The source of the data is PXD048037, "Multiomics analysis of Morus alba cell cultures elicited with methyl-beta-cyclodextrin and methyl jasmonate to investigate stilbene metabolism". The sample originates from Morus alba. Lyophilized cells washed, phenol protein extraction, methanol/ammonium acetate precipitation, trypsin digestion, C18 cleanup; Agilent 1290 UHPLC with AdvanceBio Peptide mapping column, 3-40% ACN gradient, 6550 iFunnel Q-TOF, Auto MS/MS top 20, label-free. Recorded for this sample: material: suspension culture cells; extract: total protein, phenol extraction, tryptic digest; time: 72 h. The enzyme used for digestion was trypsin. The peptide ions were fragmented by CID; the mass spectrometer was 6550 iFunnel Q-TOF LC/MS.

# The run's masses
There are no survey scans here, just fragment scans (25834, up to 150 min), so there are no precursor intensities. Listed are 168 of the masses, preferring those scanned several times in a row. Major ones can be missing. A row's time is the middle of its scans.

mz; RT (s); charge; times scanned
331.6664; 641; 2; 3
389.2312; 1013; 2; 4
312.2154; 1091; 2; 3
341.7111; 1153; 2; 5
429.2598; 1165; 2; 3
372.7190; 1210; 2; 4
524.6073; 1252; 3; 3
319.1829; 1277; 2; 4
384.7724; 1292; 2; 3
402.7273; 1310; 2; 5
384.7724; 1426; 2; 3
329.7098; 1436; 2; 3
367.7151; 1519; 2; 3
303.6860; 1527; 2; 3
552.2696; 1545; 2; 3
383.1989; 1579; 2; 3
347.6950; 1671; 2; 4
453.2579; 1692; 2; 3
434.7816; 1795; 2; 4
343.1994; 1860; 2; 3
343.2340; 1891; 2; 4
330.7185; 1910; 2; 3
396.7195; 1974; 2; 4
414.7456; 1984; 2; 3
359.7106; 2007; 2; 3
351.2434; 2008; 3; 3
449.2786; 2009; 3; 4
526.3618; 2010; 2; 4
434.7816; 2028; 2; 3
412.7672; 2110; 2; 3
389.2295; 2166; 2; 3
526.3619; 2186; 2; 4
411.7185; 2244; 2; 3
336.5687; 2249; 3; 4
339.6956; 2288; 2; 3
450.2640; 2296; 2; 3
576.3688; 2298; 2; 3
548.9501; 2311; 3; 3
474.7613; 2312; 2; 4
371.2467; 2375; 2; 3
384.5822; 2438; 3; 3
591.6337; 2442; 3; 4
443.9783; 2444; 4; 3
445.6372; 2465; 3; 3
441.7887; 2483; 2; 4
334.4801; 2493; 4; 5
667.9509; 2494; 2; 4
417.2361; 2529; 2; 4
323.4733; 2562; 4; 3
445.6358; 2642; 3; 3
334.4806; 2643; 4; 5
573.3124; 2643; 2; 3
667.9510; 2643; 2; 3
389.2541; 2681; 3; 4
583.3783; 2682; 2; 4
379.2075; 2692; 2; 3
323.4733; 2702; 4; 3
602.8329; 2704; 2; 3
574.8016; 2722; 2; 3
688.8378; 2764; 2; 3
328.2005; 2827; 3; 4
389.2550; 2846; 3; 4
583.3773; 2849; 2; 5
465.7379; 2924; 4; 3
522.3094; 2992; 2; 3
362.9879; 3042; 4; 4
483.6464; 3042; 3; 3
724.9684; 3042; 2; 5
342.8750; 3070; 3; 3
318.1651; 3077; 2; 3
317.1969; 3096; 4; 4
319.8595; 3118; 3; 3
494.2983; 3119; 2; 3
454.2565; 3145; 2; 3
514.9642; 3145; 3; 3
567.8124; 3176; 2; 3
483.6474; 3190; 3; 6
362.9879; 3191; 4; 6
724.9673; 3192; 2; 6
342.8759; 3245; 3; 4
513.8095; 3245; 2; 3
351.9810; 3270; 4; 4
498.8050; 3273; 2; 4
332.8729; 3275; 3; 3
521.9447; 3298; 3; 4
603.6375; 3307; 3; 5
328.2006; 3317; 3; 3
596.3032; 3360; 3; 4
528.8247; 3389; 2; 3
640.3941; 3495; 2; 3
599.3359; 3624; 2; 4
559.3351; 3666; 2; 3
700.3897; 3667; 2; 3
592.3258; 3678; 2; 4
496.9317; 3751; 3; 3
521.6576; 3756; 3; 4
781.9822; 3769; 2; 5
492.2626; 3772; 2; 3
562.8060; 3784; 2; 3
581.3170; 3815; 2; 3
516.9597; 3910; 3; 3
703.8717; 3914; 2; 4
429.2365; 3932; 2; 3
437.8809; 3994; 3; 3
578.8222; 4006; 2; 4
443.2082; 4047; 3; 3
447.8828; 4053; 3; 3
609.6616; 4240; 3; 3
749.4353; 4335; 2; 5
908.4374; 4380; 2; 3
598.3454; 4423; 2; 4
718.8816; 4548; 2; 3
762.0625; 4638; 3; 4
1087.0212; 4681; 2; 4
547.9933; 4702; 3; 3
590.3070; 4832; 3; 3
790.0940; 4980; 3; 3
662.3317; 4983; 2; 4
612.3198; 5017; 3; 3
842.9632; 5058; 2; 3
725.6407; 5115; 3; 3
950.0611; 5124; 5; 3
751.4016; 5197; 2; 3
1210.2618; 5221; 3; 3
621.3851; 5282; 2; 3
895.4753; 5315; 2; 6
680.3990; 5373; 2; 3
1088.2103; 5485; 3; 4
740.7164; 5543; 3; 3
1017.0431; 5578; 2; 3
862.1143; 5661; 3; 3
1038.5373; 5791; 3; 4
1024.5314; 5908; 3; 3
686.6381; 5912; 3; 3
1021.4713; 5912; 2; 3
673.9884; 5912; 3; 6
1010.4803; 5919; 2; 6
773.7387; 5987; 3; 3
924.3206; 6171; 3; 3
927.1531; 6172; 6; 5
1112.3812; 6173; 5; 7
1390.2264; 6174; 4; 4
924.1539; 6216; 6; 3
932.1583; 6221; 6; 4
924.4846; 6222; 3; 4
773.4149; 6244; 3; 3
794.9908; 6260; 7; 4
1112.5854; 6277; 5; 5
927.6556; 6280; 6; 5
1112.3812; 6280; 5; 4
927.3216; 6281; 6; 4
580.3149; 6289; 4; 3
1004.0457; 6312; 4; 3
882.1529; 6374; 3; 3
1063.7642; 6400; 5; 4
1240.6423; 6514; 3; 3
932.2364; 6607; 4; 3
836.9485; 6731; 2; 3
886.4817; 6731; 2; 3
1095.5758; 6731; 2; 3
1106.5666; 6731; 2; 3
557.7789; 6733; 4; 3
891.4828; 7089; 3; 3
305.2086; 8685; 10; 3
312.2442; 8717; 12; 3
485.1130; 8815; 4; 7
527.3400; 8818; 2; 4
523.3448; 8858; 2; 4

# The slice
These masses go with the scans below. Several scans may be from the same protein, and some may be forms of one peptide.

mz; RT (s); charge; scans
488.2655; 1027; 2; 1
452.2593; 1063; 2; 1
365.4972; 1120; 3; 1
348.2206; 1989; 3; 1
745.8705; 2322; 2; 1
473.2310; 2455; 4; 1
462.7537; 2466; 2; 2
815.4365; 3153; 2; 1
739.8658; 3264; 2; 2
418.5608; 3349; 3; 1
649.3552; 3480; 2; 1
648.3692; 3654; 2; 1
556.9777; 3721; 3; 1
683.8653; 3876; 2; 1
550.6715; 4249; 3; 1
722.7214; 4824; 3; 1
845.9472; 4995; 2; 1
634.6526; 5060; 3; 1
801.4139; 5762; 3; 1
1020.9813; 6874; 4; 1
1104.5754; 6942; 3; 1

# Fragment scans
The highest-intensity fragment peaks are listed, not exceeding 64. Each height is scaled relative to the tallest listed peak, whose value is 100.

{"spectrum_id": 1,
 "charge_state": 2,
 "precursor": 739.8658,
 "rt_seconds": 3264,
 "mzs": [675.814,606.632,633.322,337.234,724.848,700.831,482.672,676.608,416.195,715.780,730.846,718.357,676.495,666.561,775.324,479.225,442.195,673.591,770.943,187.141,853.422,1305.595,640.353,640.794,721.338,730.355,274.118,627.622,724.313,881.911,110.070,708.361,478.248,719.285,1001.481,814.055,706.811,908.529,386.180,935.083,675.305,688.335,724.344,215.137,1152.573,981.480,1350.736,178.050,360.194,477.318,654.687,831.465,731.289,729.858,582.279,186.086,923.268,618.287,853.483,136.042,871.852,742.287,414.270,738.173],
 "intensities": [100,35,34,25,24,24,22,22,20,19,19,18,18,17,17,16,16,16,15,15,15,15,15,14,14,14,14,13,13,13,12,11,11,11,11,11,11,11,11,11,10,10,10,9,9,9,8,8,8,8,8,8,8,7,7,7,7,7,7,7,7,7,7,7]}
Fragment ions: no ion series assigned
Matches: unknown

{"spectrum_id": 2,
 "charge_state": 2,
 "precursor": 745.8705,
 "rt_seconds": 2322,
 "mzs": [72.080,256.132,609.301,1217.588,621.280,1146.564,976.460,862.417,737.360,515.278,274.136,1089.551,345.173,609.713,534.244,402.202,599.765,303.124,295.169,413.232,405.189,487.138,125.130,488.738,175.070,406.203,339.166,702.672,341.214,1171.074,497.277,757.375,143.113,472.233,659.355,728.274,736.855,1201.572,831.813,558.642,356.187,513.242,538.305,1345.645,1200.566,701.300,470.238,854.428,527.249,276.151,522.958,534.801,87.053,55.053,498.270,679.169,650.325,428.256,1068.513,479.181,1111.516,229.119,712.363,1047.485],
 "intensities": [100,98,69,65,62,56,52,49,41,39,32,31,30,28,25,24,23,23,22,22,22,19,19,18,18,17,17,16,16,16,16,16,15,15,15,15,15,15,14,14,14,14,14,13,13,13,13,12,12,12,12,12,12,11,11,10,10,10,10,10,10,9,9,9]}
Fragment ions: y2 +EK 276.151; y4 +ED[+14.0157] 534.244; y5 +S 621.280; y7 +QI 862.417; y8 +N 976.460; y8(2+) 488.738; y9 +L 1089.551; y10 +G 1146.564; y11 +A 1217.588; y11(2+) 609.301; b2 +SS 175.070; b3 +V 274.136; b4 +A 345.173; b5 +G 402.202; b6 +L 515.278; b8 +NQ 757.375; y11-NH3 1200.566; y12-NH3(2+) 650.325; b3-H2O 256.132; b6-H2O 497.277; b11-H2O 1068.513; parent-H2O(2+) 736.855; parent-NH3(2+) 737.360; Imm-V 72.080; y11-NH3 iso1 1201.572
Matches:
  SSVAGLNQISED[+14.0157]EK (confidence 0.75)
  SSVAGLNQISE[+14.0157]DEK (confidence 0.05)
  none of these (confidence 0.20)
From: UTP--glucose-1-phosphate uridylyltransferase (L484_007784, W9S3E1, Morus notabilis)

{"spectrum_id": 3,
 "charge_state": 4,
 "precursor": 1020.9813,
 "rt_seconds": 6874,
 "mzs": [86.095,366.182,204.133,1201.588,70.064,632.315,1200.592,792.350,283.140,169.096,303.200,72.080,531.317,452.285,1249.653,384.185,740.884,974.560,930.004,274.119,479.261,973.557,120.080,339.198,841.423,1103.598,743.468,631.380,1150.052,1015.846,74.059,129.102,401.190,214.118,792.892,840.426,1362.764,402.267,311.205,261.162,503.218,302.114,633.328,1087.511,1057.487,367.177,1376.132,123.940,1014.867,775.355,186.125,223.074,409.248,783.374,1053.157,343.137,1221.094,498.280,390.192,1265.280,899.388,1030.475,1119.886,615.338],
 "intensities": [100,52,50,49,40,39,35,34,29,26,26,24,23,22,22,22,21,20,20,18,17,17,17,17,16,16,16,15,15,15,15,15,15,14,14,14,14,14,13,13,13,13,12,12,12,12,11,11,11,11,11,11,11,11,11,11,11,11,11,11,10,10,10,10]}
Fragment ions: y5 632.315; y6(2+) +F 390.192; y13(2+) 740.884; b2 +DW 302.114; b3 +V 401.190; a2 274.119; internal PAGLI 452.285; Imm-P 70.064; Imm-V 72.080; Imm-T 74.059; Imm-L/I 86.095; Imm-F 120.080
Matches:
  DWVLGTPEGTWVSMGVYSDGSYNVPAGLIYSFPVTC[+57.0215]R (confidence 0.60)
  none of these (confidence 0.40)
From: Malate dehydrogenase (L484_021433, W9RPQ1, Morus notabilis), if the peptide is right
Looks chimeric with: LGYGEQGSPPTIPGGATLIFETELVEVVGK, 3+, precursor 1020.21. Ions: y2 204.133; y3 303.200; y5 531.317; y7 743.468; b8 792.350; y9 973.557; b11 1087.511; b12 1200.592

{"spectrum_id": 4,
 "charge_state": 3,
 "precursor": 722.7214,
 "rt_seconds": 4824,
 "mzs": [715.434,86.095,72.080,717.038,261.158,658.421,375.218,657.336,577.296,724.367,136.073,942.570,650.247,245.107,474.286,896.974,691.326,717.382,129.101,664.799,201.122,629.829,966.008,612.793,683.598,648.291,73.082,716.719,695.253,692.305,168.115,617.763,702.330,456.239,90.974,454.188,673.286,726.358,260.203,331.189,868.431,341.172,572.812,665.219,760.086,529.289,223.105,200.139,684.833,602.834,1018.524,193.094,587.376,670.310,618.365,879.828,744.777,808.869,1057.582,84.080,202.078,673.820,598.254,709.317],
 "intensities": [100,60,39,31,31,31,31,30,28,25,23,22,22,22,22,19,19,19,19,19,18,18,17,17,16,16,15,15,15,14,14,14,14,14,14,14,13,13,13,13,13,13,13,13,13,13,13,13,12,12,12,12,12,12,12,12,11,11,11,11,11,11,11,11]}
Fragment ions: y3 +DLK 375.218; y4 +V 474.286; y5 +I 587.376; y6 +A 658.421; y7 +G 715.434; y9 +NL 942.570; b5 577.296; b6 +F 724.367; b11(2+) 612.793; b13(2+) +NL 726.358; y1-H2O 129.101; b2-H2O 168.115; parent-H2O(3+) 716.719; parent-NH3(3+) 717.038; Imm-V 72.080; Imm-K-NH3 84.080; Imm-L/I 86.095
Matches:
  GKEYVFVANSD[+14.0157]NLGAIVDLK (confidence 0.55)
  none of these (confidence 0.45)
From: UTP--glucose-1-phosphate uridylyltransferase (L484_007784, W9S3E1, Morus notabilis), if the peptide is right

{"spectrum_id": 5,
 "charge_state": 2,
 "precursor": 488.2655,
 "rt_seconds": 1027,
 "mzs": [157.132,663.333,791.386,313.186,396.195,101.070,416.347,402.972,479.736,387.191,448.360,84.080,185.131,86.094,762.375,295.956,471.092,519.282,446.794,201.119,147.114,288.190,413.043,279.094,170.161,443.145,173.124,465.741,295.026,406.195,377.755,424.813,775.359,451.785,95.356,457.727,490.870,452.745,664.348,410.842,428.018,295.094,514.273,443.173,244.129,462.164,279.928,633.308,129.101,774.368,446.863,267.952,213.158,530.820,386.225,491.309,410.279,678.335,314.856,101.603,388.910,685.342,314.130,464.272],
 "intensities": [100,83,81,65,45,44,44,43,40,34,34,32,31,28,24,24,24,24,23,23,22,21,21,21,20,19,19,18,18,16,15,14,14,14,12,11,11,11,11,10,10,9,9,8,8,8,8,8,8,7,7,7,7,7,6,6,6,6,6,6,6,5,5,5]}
Fragment ions: y1 +K 147.114; y4 +DSG 406.195; y5 +L 519.282; y7 +GS 663.333; y8 +Q 791.386; y8(2+) 396.195; y9(2+) +L 452.745; b2 +AL 185.131; b3 +Q 313.186; b7 685.342; y1-H2O 129.101; y8-NH3 774.368; y8-H2O(2+) 387.191; a2 157.132; parent-NH3(2+) 479.736; Imm-K-NH3 84.080; Imm-L/I 86.094; Imm-Q 101.070
Matches:
  ALQGSLDSGK (confidence 0.90)
From: L-ascorbate oxidase-like protein (L484_013221, W9SSL4, Morus notabilis)

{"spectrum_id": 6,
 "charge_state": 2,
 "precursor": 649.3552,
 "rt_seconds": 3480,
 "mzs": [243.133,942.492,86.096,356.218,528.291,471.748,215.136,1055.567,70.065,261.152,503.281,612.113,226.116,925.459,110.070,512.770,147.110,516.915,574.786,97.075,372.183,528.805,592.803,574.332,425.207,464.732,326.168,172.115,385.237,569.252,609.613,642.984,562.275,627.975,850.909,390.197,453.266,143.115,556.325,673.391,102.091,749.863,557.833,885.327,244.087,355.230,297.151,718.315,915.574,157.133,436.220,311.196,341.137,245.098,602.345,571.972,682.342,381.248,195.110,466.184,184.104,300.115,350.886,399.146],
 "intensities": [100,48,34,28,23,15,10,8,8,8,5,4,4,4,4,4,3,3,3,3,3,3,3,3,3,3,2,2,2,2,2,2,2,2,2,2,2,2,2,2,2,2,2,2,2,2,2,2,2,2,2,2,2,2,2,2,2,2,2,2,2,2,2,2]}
Fragment ions: y2 +NK 261.152; y3 +E 390.197; y4 +L 503.281; y5 +V 602.345; y6 +A 673.391; y9 +PDG 942.492; y9(2+) 471.748; y10 +I 1055.567; y10(2+) 528.291; y11(2+) +E 592.803; b2 +LE 243.133; b3 +I 356.218; b4 +P 453.266; y3-H2O 372.183; y9-NH3 925.459; a2 215.136; internal IPD 326.168; Imm-P 70.065; Imm-L/I 86.096
Matches:
  LEIPDGAVLENK (confidence 0.99)
From: UTP--glucose-1-phosphate uridylyltransferase (L484_007784, W9S3E1, Morus notabilis)

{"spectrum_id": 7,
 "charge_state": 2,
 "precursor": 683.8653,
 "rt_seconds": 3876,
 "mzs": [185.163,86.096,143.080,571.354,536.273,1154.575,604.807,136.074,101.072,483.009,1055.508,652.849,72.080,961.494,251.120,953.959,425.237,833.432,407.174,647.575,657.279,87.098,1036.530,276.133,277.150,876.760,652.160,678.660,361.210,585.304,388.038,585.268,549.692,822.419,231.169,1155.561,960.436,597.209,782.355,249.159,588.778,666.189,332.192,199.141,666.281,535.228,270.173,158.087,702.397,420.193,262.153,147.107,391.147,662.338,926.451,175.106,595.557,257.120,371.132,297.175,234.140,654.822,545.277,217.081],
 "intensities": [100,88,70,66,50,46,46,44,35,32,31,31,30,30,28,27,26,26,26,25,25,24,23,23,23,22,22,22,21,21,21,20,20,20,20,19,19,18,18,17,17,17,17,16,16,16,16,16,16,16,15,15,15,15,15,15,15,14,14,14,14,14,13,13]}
Fragment ions: y8 926.451; y9 +E 1055.508; y10 +V 1154.575; b9 1036.530; a2 185.163; Imm-V 72.080; Imm-L/I 86.096
Matches:
  LVVEDFTPLPSK plus a sodium ion in place of a proton (+21.982 Da), site not determined (confidence 0.35)
  none of these (confidence 0.65)
From: UTP--glucose-1-phosphate uridylyltransferase (L484_007784, W9S3E1, Morus notabilis), if the peptide is right

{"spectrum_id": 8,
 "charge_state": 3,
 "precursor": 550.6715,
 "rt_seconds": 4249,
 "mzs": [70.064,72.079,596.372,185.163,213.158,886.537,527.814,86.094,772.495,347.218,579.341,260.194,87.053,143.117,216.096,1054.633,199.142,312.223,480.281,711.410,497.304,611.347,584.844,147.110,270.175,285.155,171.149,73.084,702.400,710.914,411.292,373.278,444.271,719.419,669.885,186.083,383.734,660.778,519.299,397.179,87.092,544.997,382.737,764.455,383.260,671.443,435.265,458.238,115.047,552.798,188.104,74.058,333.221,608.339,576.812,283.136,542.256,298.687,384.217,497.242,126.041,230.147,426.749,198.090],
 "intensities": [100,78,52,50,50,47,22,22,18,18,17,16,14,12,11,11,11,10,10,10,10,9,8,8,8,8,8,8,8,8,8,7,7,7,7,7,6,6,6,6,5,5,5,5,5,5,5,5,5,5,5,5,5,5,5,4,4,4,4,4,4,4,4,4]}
Fragment ions: y1 +K 147.110; y1(2+) 74.058; y2 +L 260.194; y3 +I 373.278; y6 +NAL 671.443; y7 +T 772.495; y8 +N 886.537; y10 +PA 1054.633; y10(2+) 527.814; y11(2+) +N 584.844; y13(2+) +VA 669.885; y14(2+) +V 719.419; b2 +VL 213.158; b3 +V 312.223; b4 +V 411.292; b6 +AN 596.372; b8 +PA 764.455; y8-NH3(2+) 435.265; y10-NH3(2+) 519.299; y12-H2O(2+) 611.347; y14-NH3(2+) 710.914; b6-NH3 579.341; a2 185.163; parent-NH3(3+) 544.997; internal VV-CO 171.149; internal VV 199.142; internal NT 216.096; internal ANP 283.136; internal VAN 285.155; internal LVVA 383.260; internal NPAN 397.179; Imm-P 70.064; Imm-V 72.079; Imm-L/I 86.094; Imm-N 87.053; Imm-V iso1 73.084; y14-NH3(2+) iso1 711.410
Matches:
  VLVVANPANTNALILK (confidence 0.99)
From: Malate dehydrogenase (L484_021433, W9RPQ1, Morus notabilis)

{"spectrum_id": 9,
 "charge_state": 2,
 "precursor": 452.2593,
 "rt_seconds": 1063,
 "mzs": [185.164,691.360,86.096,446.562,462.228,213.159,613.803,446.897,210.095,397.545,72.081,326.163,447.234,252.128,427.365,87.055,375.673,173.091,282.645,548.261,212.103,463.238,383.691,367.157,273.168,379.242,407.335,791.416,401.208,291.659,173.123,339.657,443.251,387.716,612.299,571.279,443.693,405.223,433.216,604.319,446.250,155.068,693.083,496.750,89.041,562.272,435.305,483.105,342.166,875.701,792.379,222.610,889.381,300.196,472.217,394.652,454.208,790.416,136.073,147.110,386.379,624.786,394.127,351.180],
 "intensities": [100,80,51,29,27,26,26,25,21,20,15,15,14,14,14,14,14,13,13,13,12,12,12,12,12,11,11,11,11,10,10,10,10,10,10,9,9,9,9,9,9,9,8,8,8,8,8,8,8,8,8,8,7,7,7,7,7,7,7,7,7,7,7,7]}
Fragment ions: y5 604.319; y6 +S 691.360; y7 +V 790.416; b2 +IV 213.159; b3 +S 300.196; a2 185.164; parent-H2O(2+) 443.251; Imm-V 72.081; Imm-L/I 86.096
Matches:
  IVSSIEQK (confidence 0.80)
  none of these (confidence 0.20)
From: 14-3-3e protein (A0A0G2SJA8, Morus alba), if the peptide is right

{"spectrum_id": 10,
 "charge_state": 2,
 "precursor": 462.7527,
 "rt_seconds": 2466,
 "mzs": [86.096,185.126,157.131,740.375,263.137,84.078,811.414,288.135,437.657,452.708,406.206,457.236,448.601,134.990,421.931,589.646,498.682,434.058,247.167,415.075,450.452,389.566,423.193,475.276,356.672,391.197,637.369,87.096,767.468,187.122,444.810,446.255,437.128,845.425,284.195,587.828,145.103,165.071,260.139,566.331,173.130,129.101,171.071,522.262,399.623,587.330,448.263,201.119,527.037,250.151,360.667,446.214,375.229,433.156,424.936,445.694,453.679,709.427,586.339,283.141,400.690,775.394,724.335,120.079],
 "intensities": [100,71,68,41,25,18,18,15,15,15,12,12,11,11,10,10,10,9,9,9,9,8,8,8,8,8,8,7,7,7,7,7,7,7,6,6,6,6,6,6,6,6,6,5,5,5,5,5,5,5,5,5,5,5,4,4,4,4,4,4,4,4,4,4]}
Fragment ions: y3 +TVR 375.229; y5 +YV 637.369; y6 +C 740.375; y7 +A 811.414; y7(2+) 406.206; b2 +IA 185.126; b3 +C 288.135; a2 157.131; a3 260.139; internal YV 263.137; Imm-L/I 86.096
Matches:
  IACYVTVR (confidence 0.85)
  none of these (confidence 0.15)
From: 60S ribosomal protein L11-2 (L484_021351, W9RSX6, Morus notabilis)

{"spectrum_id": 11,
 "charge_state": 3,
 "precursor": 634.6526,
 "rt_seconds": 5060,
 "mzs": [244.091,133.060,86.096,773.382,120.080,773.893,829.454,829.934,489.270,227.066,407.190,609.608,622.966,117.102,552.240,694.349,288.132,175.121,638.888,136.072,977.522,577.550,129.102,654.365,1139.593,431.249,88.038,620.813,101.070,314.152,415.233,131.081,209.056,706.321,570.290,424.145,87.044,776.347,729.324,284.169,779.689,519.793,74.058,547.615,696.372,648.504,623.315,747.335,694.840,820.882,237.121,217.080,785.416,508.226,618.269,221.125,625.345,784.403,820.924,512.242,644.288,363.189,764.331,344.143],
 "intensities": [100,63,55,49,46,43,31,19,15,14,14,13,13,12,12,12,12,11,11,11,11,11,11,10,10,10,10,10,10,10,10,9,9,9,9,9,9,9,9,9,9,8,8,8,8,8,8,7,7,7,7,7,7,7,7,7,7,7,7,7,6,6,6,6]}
Fragment ions: y2 +HK 284.169; y7 829.454; y7(2+) 415.233; y9 +YF 1139.593; y9(2+) 570.290; y10(2+) +T 620.813; y11(2+) +F 694.349; y13(2+) +GT 773.382; y14(2+) +I 829.934; b2 +DQ 244.091; y1-H2O 129.102; y14-H2O(2+) 820.924; b2-NH3 227.066; b6-H2O 644.288; a1 88.038; internal GTFT 407.190; Imm-L/I 86.096; Imm-Q 101.070; Imm-F 120.080; Imm-Y 136.072
Matches:
  DQIGTFTYFPSTLFHK (confidence 0.90)
From: L-ascorbate oxidase-like protein (L484_013221, W9SSL4, Morus notabilis)

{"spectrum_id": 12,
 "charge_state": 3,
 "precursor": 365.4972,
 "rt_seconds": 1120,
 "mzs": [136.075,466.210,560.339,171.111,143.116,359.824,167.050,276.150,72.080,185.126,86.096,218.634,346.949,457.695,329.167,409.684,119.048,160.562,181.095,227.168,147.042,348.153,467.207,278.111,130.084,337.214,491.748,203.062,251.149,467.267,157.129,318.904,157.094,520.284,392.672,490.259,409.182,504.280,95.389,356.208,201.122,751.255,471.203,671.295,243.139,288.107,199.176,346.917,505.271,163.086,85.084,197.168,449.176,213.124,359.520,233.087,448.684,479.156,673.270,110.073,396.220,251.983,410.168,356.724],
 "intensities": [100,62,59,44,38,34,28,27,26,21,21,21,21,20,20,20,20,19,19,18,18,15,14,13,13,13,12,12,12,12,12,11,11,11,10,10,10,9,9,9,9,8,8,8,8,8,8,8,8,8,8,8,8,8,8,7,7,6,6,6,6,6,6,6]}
Fragment ions: y2 +EK 276.150; y4 +LM 520.284; y5(2+) +H 329.167; y6(2+) +C[+57.0215] 409.182; y7(2+) +N 466.210; b2 +YN 278.111; b4(2+) +C[+57.0215]H 288.107; b6(2+) +LM 410.168; y1-NH3 130.084; y7-NH3(2+) 457.695; parent-NH3(3+) 359.824; Imm-L/I 86.096; Imm-H 110.073; Imm-Y 136.075
Matches:
  YNC[+57.0215]HLMEK (confidence 0.95)
From: isopentenyl-diphosphate Delta-isomerase (IDI, A0A0M4LB00, Morus alba)

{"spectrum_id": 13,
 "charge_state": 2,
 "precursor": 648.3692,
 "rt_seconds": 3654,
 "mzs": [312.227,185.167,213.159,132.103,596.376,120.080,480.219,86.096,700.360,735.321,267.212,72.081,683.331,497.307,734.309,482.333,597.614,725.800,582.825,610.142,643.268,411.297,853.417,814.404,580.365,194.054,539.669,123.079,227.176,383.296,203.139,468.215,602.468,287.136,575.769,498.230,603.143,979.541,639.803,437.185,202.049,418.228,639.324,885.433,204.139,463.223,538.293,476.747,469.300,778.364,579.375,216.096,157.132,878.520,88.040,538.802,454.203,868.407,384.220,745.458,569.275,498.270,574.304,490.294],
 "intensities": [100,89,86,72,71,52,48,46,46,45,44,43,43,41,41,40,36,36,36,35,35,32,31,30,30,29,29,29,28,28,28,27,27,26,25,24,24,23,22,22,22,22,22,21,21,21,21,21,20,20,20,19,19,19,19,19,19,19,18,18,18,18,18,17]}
Relative to scan 8, the neutral mass is about 354.27 Da lighter. The peaks in common include that scan's b2, b3, b4 and b6. Shifted by that mass: scan 8's y7 to 418.228 (y4 here), y10 to 700.360 (y7 here).
Fragment ions: y1 +L 132.103; y2 +A 203.139; y4 +TN 418.228; y7 +PAN 700.360; y8 +N 814.404; y9 +A 885.433; b2 +VL 213.159; b3 +V 312.227; b4 +V 411.297; b5 +A 482.333; b6 +N 596.376; y7-NH3 683.331; y9-NH3 868.407; a2 185.167; internal NT 216.096; internal ANT 287.136; internal PANTN 498.230; Imm-V 72.081; Imm-L/I 86.096
Matches:
  VLVVANPANTNAL (confidence 0.99)
From: Malate dehydrogenase (L484_021433, W9RPQ1, Morus notabilis)

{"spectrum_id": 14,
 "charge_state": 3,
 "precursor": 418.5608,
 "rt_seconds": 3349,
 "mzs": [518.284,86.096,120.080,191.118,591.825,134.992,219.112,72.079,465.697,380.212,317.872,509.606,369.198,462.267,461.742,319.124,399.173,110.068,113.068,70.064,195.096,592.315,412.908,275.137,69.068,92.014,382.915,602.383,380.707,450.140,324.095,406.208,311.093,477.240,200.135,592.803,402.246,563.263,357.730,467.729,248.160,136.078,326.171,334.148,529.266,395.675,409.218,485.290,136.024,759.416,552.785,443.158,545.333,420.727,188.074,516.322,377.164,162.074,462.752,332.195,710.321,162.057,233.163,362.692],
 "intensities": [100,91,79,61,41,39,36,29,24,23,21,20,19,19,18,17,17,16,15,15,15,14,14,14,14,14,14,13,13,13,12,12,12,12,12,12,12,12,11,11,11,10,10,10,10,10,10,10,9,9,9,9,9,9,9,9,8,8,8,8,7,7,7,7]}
Fragment ions: y2 +TK 248.160; y6 759.416; y6(2+) 380.212; y7(2+) +Y 461.742; y8(2+) +I 518.284; y9(2+) +F 591.825; b2 +AF 219.112; b3 +I 332.195; a2 191.118; Imm-L/I 86.096; Imm-H 110.068; Imm-F 120.080; Imm-Y 136.078
Matches:
  AFIYHNFLTK (confidence 0.90)
From: procollagen-proline 4-dioxygenase (L484_026616, W9SCS8, Morus notabilis)

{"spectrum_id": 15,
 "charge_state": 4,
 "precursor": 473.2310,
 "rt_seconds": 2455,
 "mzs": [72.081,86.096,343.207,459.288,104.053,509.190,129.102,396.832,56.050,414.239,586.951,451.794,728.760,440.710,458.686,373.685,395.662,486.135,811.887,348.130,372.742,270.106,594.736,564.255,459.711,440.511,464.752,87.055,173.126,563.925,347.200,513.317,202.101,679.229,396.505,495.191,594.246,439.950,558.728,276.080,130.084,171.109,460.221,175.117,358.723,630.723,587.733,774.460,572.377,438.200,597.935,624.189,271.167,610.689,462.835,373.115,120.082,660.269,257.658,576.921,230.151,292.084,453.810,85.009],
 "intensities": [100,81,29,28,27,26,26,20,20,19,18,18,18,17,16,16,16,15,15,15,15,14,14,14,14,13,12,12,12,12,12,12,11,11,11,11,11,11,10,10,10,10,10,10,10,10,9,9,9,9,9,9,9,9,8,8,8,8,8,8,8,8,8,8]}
Fragment ions: y5 459.288; y5(2+) 230.151; y6 +L 572.377; y8 +AM 774.460; y17(3+) 586.951; b9(2+) 509.190; b10(2+) +V 558.728; b11(2+) +A 594.246; b11(3+) 396.505; y1-H2O 129.102; y1-NH3 130.084; Imm-V 72.081; Imm-L/I 86.096; Imm-M 104.053
Matches:
  MHAC[+57.0215]GHDAHVAMLLGAAK (confidence 0.90)
From: IAA-amino acid hydrolase ILR1-like 4 (L484_008120, W9QMT6, Morus notabilis)

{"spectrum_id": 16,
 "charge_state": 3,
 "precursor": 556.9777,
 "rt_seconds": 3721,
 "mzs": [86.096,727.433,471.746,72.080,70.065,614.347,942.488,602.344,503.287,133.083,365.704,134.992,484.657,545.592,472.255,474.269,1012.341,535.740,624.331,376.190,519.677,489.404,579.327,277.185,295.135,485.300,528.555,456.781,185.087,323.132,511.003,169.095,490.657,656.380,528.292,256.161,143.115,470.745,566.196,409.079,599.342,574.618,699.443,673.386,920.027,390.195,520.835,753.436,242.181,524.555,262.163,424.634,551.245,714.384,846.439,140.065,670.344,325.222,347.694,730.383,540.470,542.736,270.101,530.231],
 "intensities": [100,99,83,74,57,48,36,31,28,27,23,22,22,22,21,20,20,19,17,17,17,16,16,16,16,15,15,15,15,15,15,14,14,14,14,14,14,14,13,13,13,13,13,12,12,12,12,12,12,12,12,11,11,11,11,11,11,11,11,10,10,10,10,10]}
Relative to scan 6, the neutral mass is about 371.22 Da heavier. Shared peaks include that scan's y3, y4, y5, y6, y9, y9(2+) and y10(2+). Shifted by that mass: that scan's b2 to 614.347 (b6 here), b3 to 727.433 (b7 here).
Fragment ions: y3 +ENK 390.195; y4 +L 503.287; y5 +V 602.344; y6 +A 673.386; y7(2+) +G 365.704; y9 +PD 942.488; y9(2+) 471.746; y10(2+) +I 528.292; b5 485.300; b6 +E 614.347; b7 +I 727.433; Imm-P 70.065; Imm-V 72.080; Imm-L/I 86.096
Matches:
  SGVKLEIPDGAVLENK (confidence 0.99)
From: UTP--glucose-1-phosphate uridylyltransferase (L484_007784, W9S3E1, Morus notabilis)

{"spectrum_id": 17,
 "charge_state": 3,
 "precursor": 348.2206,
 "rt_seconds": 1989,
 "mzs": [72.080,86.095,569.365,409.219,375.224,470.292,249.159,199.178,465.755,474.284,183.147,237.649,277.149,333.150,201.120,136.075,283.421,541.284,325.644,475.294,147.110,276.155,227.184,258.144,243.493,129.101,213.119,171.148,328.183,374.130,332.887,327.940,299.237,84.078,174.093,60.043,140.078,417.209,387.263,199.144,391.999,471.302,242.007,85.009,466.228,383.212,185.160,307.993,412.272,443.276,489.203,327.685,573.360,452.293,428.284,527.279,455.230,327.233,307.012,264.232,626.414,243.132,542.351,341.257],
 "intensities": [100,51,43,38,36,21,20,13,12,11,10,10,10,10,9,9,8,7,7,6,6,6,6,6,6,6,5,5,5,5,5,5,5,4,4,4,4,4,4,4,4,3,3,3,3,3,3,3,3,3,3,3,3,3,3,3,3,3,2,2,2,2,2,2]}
Fragment ions: y1 +K 147.110; y2 +E 276.155; y3 +V 375.224; y4(2+) +V 237.649; y5 +V 573.360; b3 +KVL 341.257; b4 +E 470.292; b5 +V 569.365; y1-H2O 129.101; y2-H2O 258.144; internal VV-CO 171.148; internal VV 199.144; internal LE 243.132; Imm-V 72.080; Imm-L/I 86.095
Matches:
  KVLEVVVEK (confidence 0.99)
From: DnaJ-like protein (L484_012593, W9QKT3, Morus notabilis)

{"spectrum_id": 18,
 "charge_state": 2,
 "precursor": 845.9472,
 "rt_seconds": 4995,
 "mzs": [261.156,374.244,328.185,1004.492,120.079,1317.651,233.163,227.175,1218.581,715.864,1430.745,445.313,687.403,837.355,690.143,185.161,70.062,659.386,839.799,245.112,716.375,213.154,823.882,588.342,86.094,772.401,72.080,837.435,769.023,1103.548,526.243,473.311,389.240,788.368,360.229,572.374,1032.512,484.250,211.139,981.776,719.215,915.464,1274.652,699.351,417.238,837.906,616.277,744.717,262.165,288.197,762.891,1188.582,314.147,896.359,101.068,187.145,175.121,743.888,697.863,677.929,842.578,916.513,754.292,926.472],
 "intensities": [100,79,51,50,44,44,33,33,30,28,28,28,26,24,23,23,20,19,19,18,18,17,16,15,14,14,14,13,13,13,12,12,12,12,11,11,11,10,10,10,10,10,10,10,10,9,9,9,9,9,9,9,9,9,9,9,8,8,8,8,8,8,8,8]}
Fragment ions: y1 +R 175.121; y3 +EL 417.238; y8 1004.492; y9 +V 1103.548; y10 +D 1218.581; y11 +V 1317.651; y12 +L 1430.745; y12(2+) 715.864; y13(2+) +I 772.401; b2 +FI 261.156; b3 +L 374.244; b4 +V 473.311; b5 +D 588.342; b6 +V 687.403; b9 +SEE 1032.512; b11 +EI 1274.652; a2 233.163; a4 445.313; parent-NH3(2+) 837.435; internal IL 227.175; internal LVD 328.185; Imm-V 72.080; Imm-L/I 86.094; Imm-F 120.079
Matches:
  FILVDVSEEEIELR (confidence 0.99)
From: 2-hydroxyacyl-CoA lyase (L484_027106, W9S901, Morus notabilis)

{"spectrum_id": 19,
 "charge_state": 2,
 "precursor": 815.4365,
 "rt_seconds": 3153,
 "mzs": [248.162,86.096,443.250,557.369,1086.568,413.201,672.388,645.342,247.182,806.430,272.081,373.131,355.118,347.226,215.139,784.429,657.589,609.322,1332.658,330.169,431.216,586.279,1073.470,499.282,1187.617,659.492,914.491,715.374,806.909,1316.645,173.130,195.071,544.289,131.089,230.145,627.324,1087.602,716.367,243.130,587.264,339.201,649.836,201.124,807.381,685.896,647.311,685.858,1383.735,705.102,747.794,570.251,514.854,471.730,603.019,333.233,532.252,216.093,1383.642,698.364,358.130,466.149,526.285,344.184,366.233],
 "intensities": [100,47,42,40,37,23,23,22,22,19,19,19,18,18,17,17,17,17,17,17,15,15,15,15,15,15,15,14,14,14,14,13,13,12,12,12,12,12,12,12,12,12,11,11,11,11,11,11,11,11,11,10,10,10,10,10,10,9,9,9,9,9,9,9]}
Fragment ions: y2 +TK 248.162; y3 +V 347.226; y5 +PL 557.369; y6 +D 672.388; y8 +NQ 914.491; y10 +TA 1086.568; y11 +T 1187.617; y12 +E 1316.645; y13(2+) +I 715.374; b2 +LS 201.124; b4 +IE 443.250; b5 +T 544.289; b6 +T 645.342; b7 +A 716.367; y2-H2O 230.145; y12-H2O(2+) 649.836; b5-H2O 526.285; b6-H2O 627.324; b7-H2O 698.364; a2 173.130; parent-H2O(2+) 806.430; parent-NH3(2+) 806.909; internal IE-CO 215.139; internal IE 243.130; Imm-L/I 86.096
Matches:
  LSIETTANQDPLVTK (confidence 0.99)
From: Superoxide dismutase (L484_010676, W9RZP5, Morus notabilis)

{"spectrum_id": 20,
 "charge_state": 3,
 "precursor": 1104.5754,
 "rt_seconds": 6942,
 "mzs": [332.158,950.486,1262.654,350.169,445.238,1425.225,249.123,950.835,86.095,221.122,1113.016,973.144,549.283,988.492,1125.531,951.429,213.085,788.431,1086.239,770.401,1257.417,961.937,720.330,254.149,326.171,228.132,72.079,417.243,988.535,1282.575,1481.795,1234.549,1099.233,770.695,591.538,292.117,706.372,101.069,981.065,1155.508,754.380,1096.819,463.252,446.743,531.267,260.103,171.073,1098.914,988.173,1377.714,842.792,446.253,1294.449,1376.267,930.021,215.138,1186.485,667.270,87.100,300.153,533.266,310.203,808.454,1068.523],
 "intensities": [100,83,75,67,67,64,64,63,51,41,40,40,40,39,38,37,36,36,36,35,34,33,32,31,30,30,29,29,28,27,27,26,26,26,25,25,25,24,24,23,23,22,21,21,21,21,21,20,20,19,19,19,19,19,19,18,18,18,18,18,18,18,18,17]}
Fragment ions: y4 549.283; y14(2+) 808.454; y22(2+) 1262.654; y25(2+) +PDL 1425.225; y26(2+) +L 1481.795; b2 +TF 249.123; b3 +T 350.169; b4 +L 463.252; b7 +PDL 788.431; b3-H2O 332.158; b4-H2O 445.238; b7-H2O 770.401; parent-NH3(3+) 1098.914; internal LPD 326.171; internal PYDYGA 667.270; Imm-V 72.079; Imm-L/I 86.095; Imm-Q 101.069
Matches:
  TFTLPDLPYDYGALEPVISAEIMLLHHQK (confidence 0.60)
  none of these (confidence 0.40)
From: Superoxide dismutase (L484_010676, W9RZP5, Morus notabilis), if the peptide is right

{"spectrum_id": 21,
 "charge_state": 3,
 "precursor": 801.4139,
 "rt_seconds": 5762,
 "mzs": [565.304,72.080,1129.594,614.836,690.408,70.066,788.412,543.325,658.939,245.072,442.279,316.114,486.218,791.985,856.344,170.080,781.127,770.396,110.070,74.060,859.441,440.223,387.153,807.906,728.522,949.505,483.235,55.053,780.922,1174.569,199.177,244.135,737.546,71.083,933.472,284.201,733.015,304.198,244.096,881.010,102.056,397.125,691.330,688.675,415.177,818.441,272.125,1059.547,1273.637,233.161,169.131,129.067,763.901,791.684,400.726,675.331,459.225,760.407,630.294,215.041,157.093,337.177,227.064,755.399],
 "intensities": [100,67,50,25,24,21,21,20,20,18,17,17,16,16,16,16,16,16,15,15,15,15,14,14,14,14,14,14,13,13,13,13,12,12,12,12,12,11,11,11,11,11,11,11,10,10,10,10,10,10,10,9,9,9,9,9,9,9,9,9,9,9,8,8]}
Fragment ions: y4 442.279; y5 +T 543.325; y7 +QF 818.441; y8 +D 933.472; y10 +PV 1129.594; y10(2+) 565.304; y11(2+) +V 614.836; y15(2+) 807.906; y18(2+) +LGI 949.505; b6 675.331; b7 +I 788.412; b8 +A 859.441; b10 +AE 1059.547; b11 +D 1174.569; b12 +V 1273.637; y7-H2O(2+) 400.726; b7-H2O 770.396; a2 233.161; internal AAE 272.125; internal AED 316.114; internal AAED 387.153; Imm-P 70.066; Imm-V 72.080; Imm-T 74.060; Imm-E 102.056
Matches:
  LFDELGIAAEDVPVDQFTPLGR (confidence 0.99)
From: isopentenyl-diphosphate Delta-isomerase (IDI, A0A0M4LB00, Morus alba)

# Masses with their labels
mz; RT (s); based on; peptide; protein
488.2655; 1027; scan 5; ALQGSLDSGK; L-ascorbate oxidase-like protein (W9SSL4)
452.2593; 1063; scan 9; IVSSIEQK (uncertain); 14-3-3e protein (A0A0G2SJA8), if the peptide is right
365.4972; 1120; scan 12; YNC[+57.0215]HLMEK; IDI
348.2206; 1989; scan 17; KVLEVVVEK; DnaJ-like protein (W9QKT3)
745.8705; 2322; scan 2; SSVAGLNQISED[+14.0157]EK (site uncertain); UTP--glucose-1-phosphate uridylyltransferase (W9S3E1)
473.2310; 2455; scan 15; MHAC[+57.0215]GHDAHVAMLLGAAK; IAA-amino acid hydrolase ILR1-like 4 (W9QMT6)
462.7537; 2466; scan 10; IACYVTVR; 60S ribosomal protein L11-2 (W9RSX6)
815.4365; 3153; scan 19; LSIETTANQDPLVTK; Superoxide dismutase (W9RZP5)
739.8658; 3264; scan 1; no label; -
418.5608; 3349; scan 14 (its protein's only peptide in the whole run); AFIYHNFLTK; procollagen-proline 4-dioxygenase (W9SCS8) (rests on one peptide)
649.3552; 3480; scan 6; LEIPDGAVLENK; UTP--glucose-1-phosphate uridylyltransferase (W9S3E1)
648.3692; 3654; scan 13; VLVVANPANTNAL; Malate dehydrogenase (W9RPQ1)
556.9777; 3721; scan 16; SGVKLEIPDGAVLENK; UTP--glucose-1-phosphate uridylyltransferase (W9S3E1)
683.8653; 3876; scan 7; LVVEDFTPLPSK + a sodium ion in place of a proton (+21.982 Da) (site open) (only a guess); UTP--glucose-1-phosphate uridylyltransferase (W9S3E1), if the peptide is right
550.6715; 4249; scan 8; VLVVANPANTNALILK; Malate dehydrogenase (W9RPQ1)
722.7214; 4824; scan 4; GKEYVFVANSD[+14.0157]NLGAIVDLK (uncertain); UTP--glucose-1-phosphate uridylyltransferase (W9S3E1), if the peptide is right
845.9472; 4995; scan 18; FILVDVSEEEIELR; 2-hydroxyacyl-CoA lyase (W9S901)
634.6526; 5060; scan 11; DQIGTFTYFPSTLFHK; L-ascorbate oxidase-like protein (W9SSL4)
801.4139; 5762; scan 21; LFDELGIAAEDVPVDQFTPLGR; IDI
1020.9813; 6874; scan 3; DWVLGTPEGTWVSMGVYSDGSYNVPAGLIYSFPVTC[+57.0215]R (uncertain); Malate dehydrogenase (W9RPQ1), if the peptide is right
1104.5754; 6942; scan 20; TFTLPDLPYDYGALEPVISAEIMLLHHQK (uncertain); Superoxide dismutase (W9RZP5), if the peptide is right

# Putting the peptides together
- Scans 2, 6 and 16: 3 peptides of UTP--glucose-1-phosphate uridylyltransferase (L484_007784, W9S3E1, Morus notabilis). These scans cover residues 21-34 and 454-469 of its 688 residues. Scans 4 and 7 may belong here too.
- Scans 5 and 11: 2 peptides of L-ascorbate oxidase-like protein (L484_013221, W9SSL4, Morus notabilis). These scans cover residues 123-138 and 179-188 of its 541 residues.
- Scans 8 and 13: 2 peptides of Malate dehydrogenase (L484_021433, W9RPQ1, Morus notabilis). These scans cover residues 128-143 of its 333 residues. Scan 3 may belong here too.
- Scans 12 and 21: 2 peptides of isopentenyl-diphosphate Delta-isomerase (IDI, A0A0M4LB00, Morus alba). These scans cover residues 99-106 and 175-196 of its 295 residues.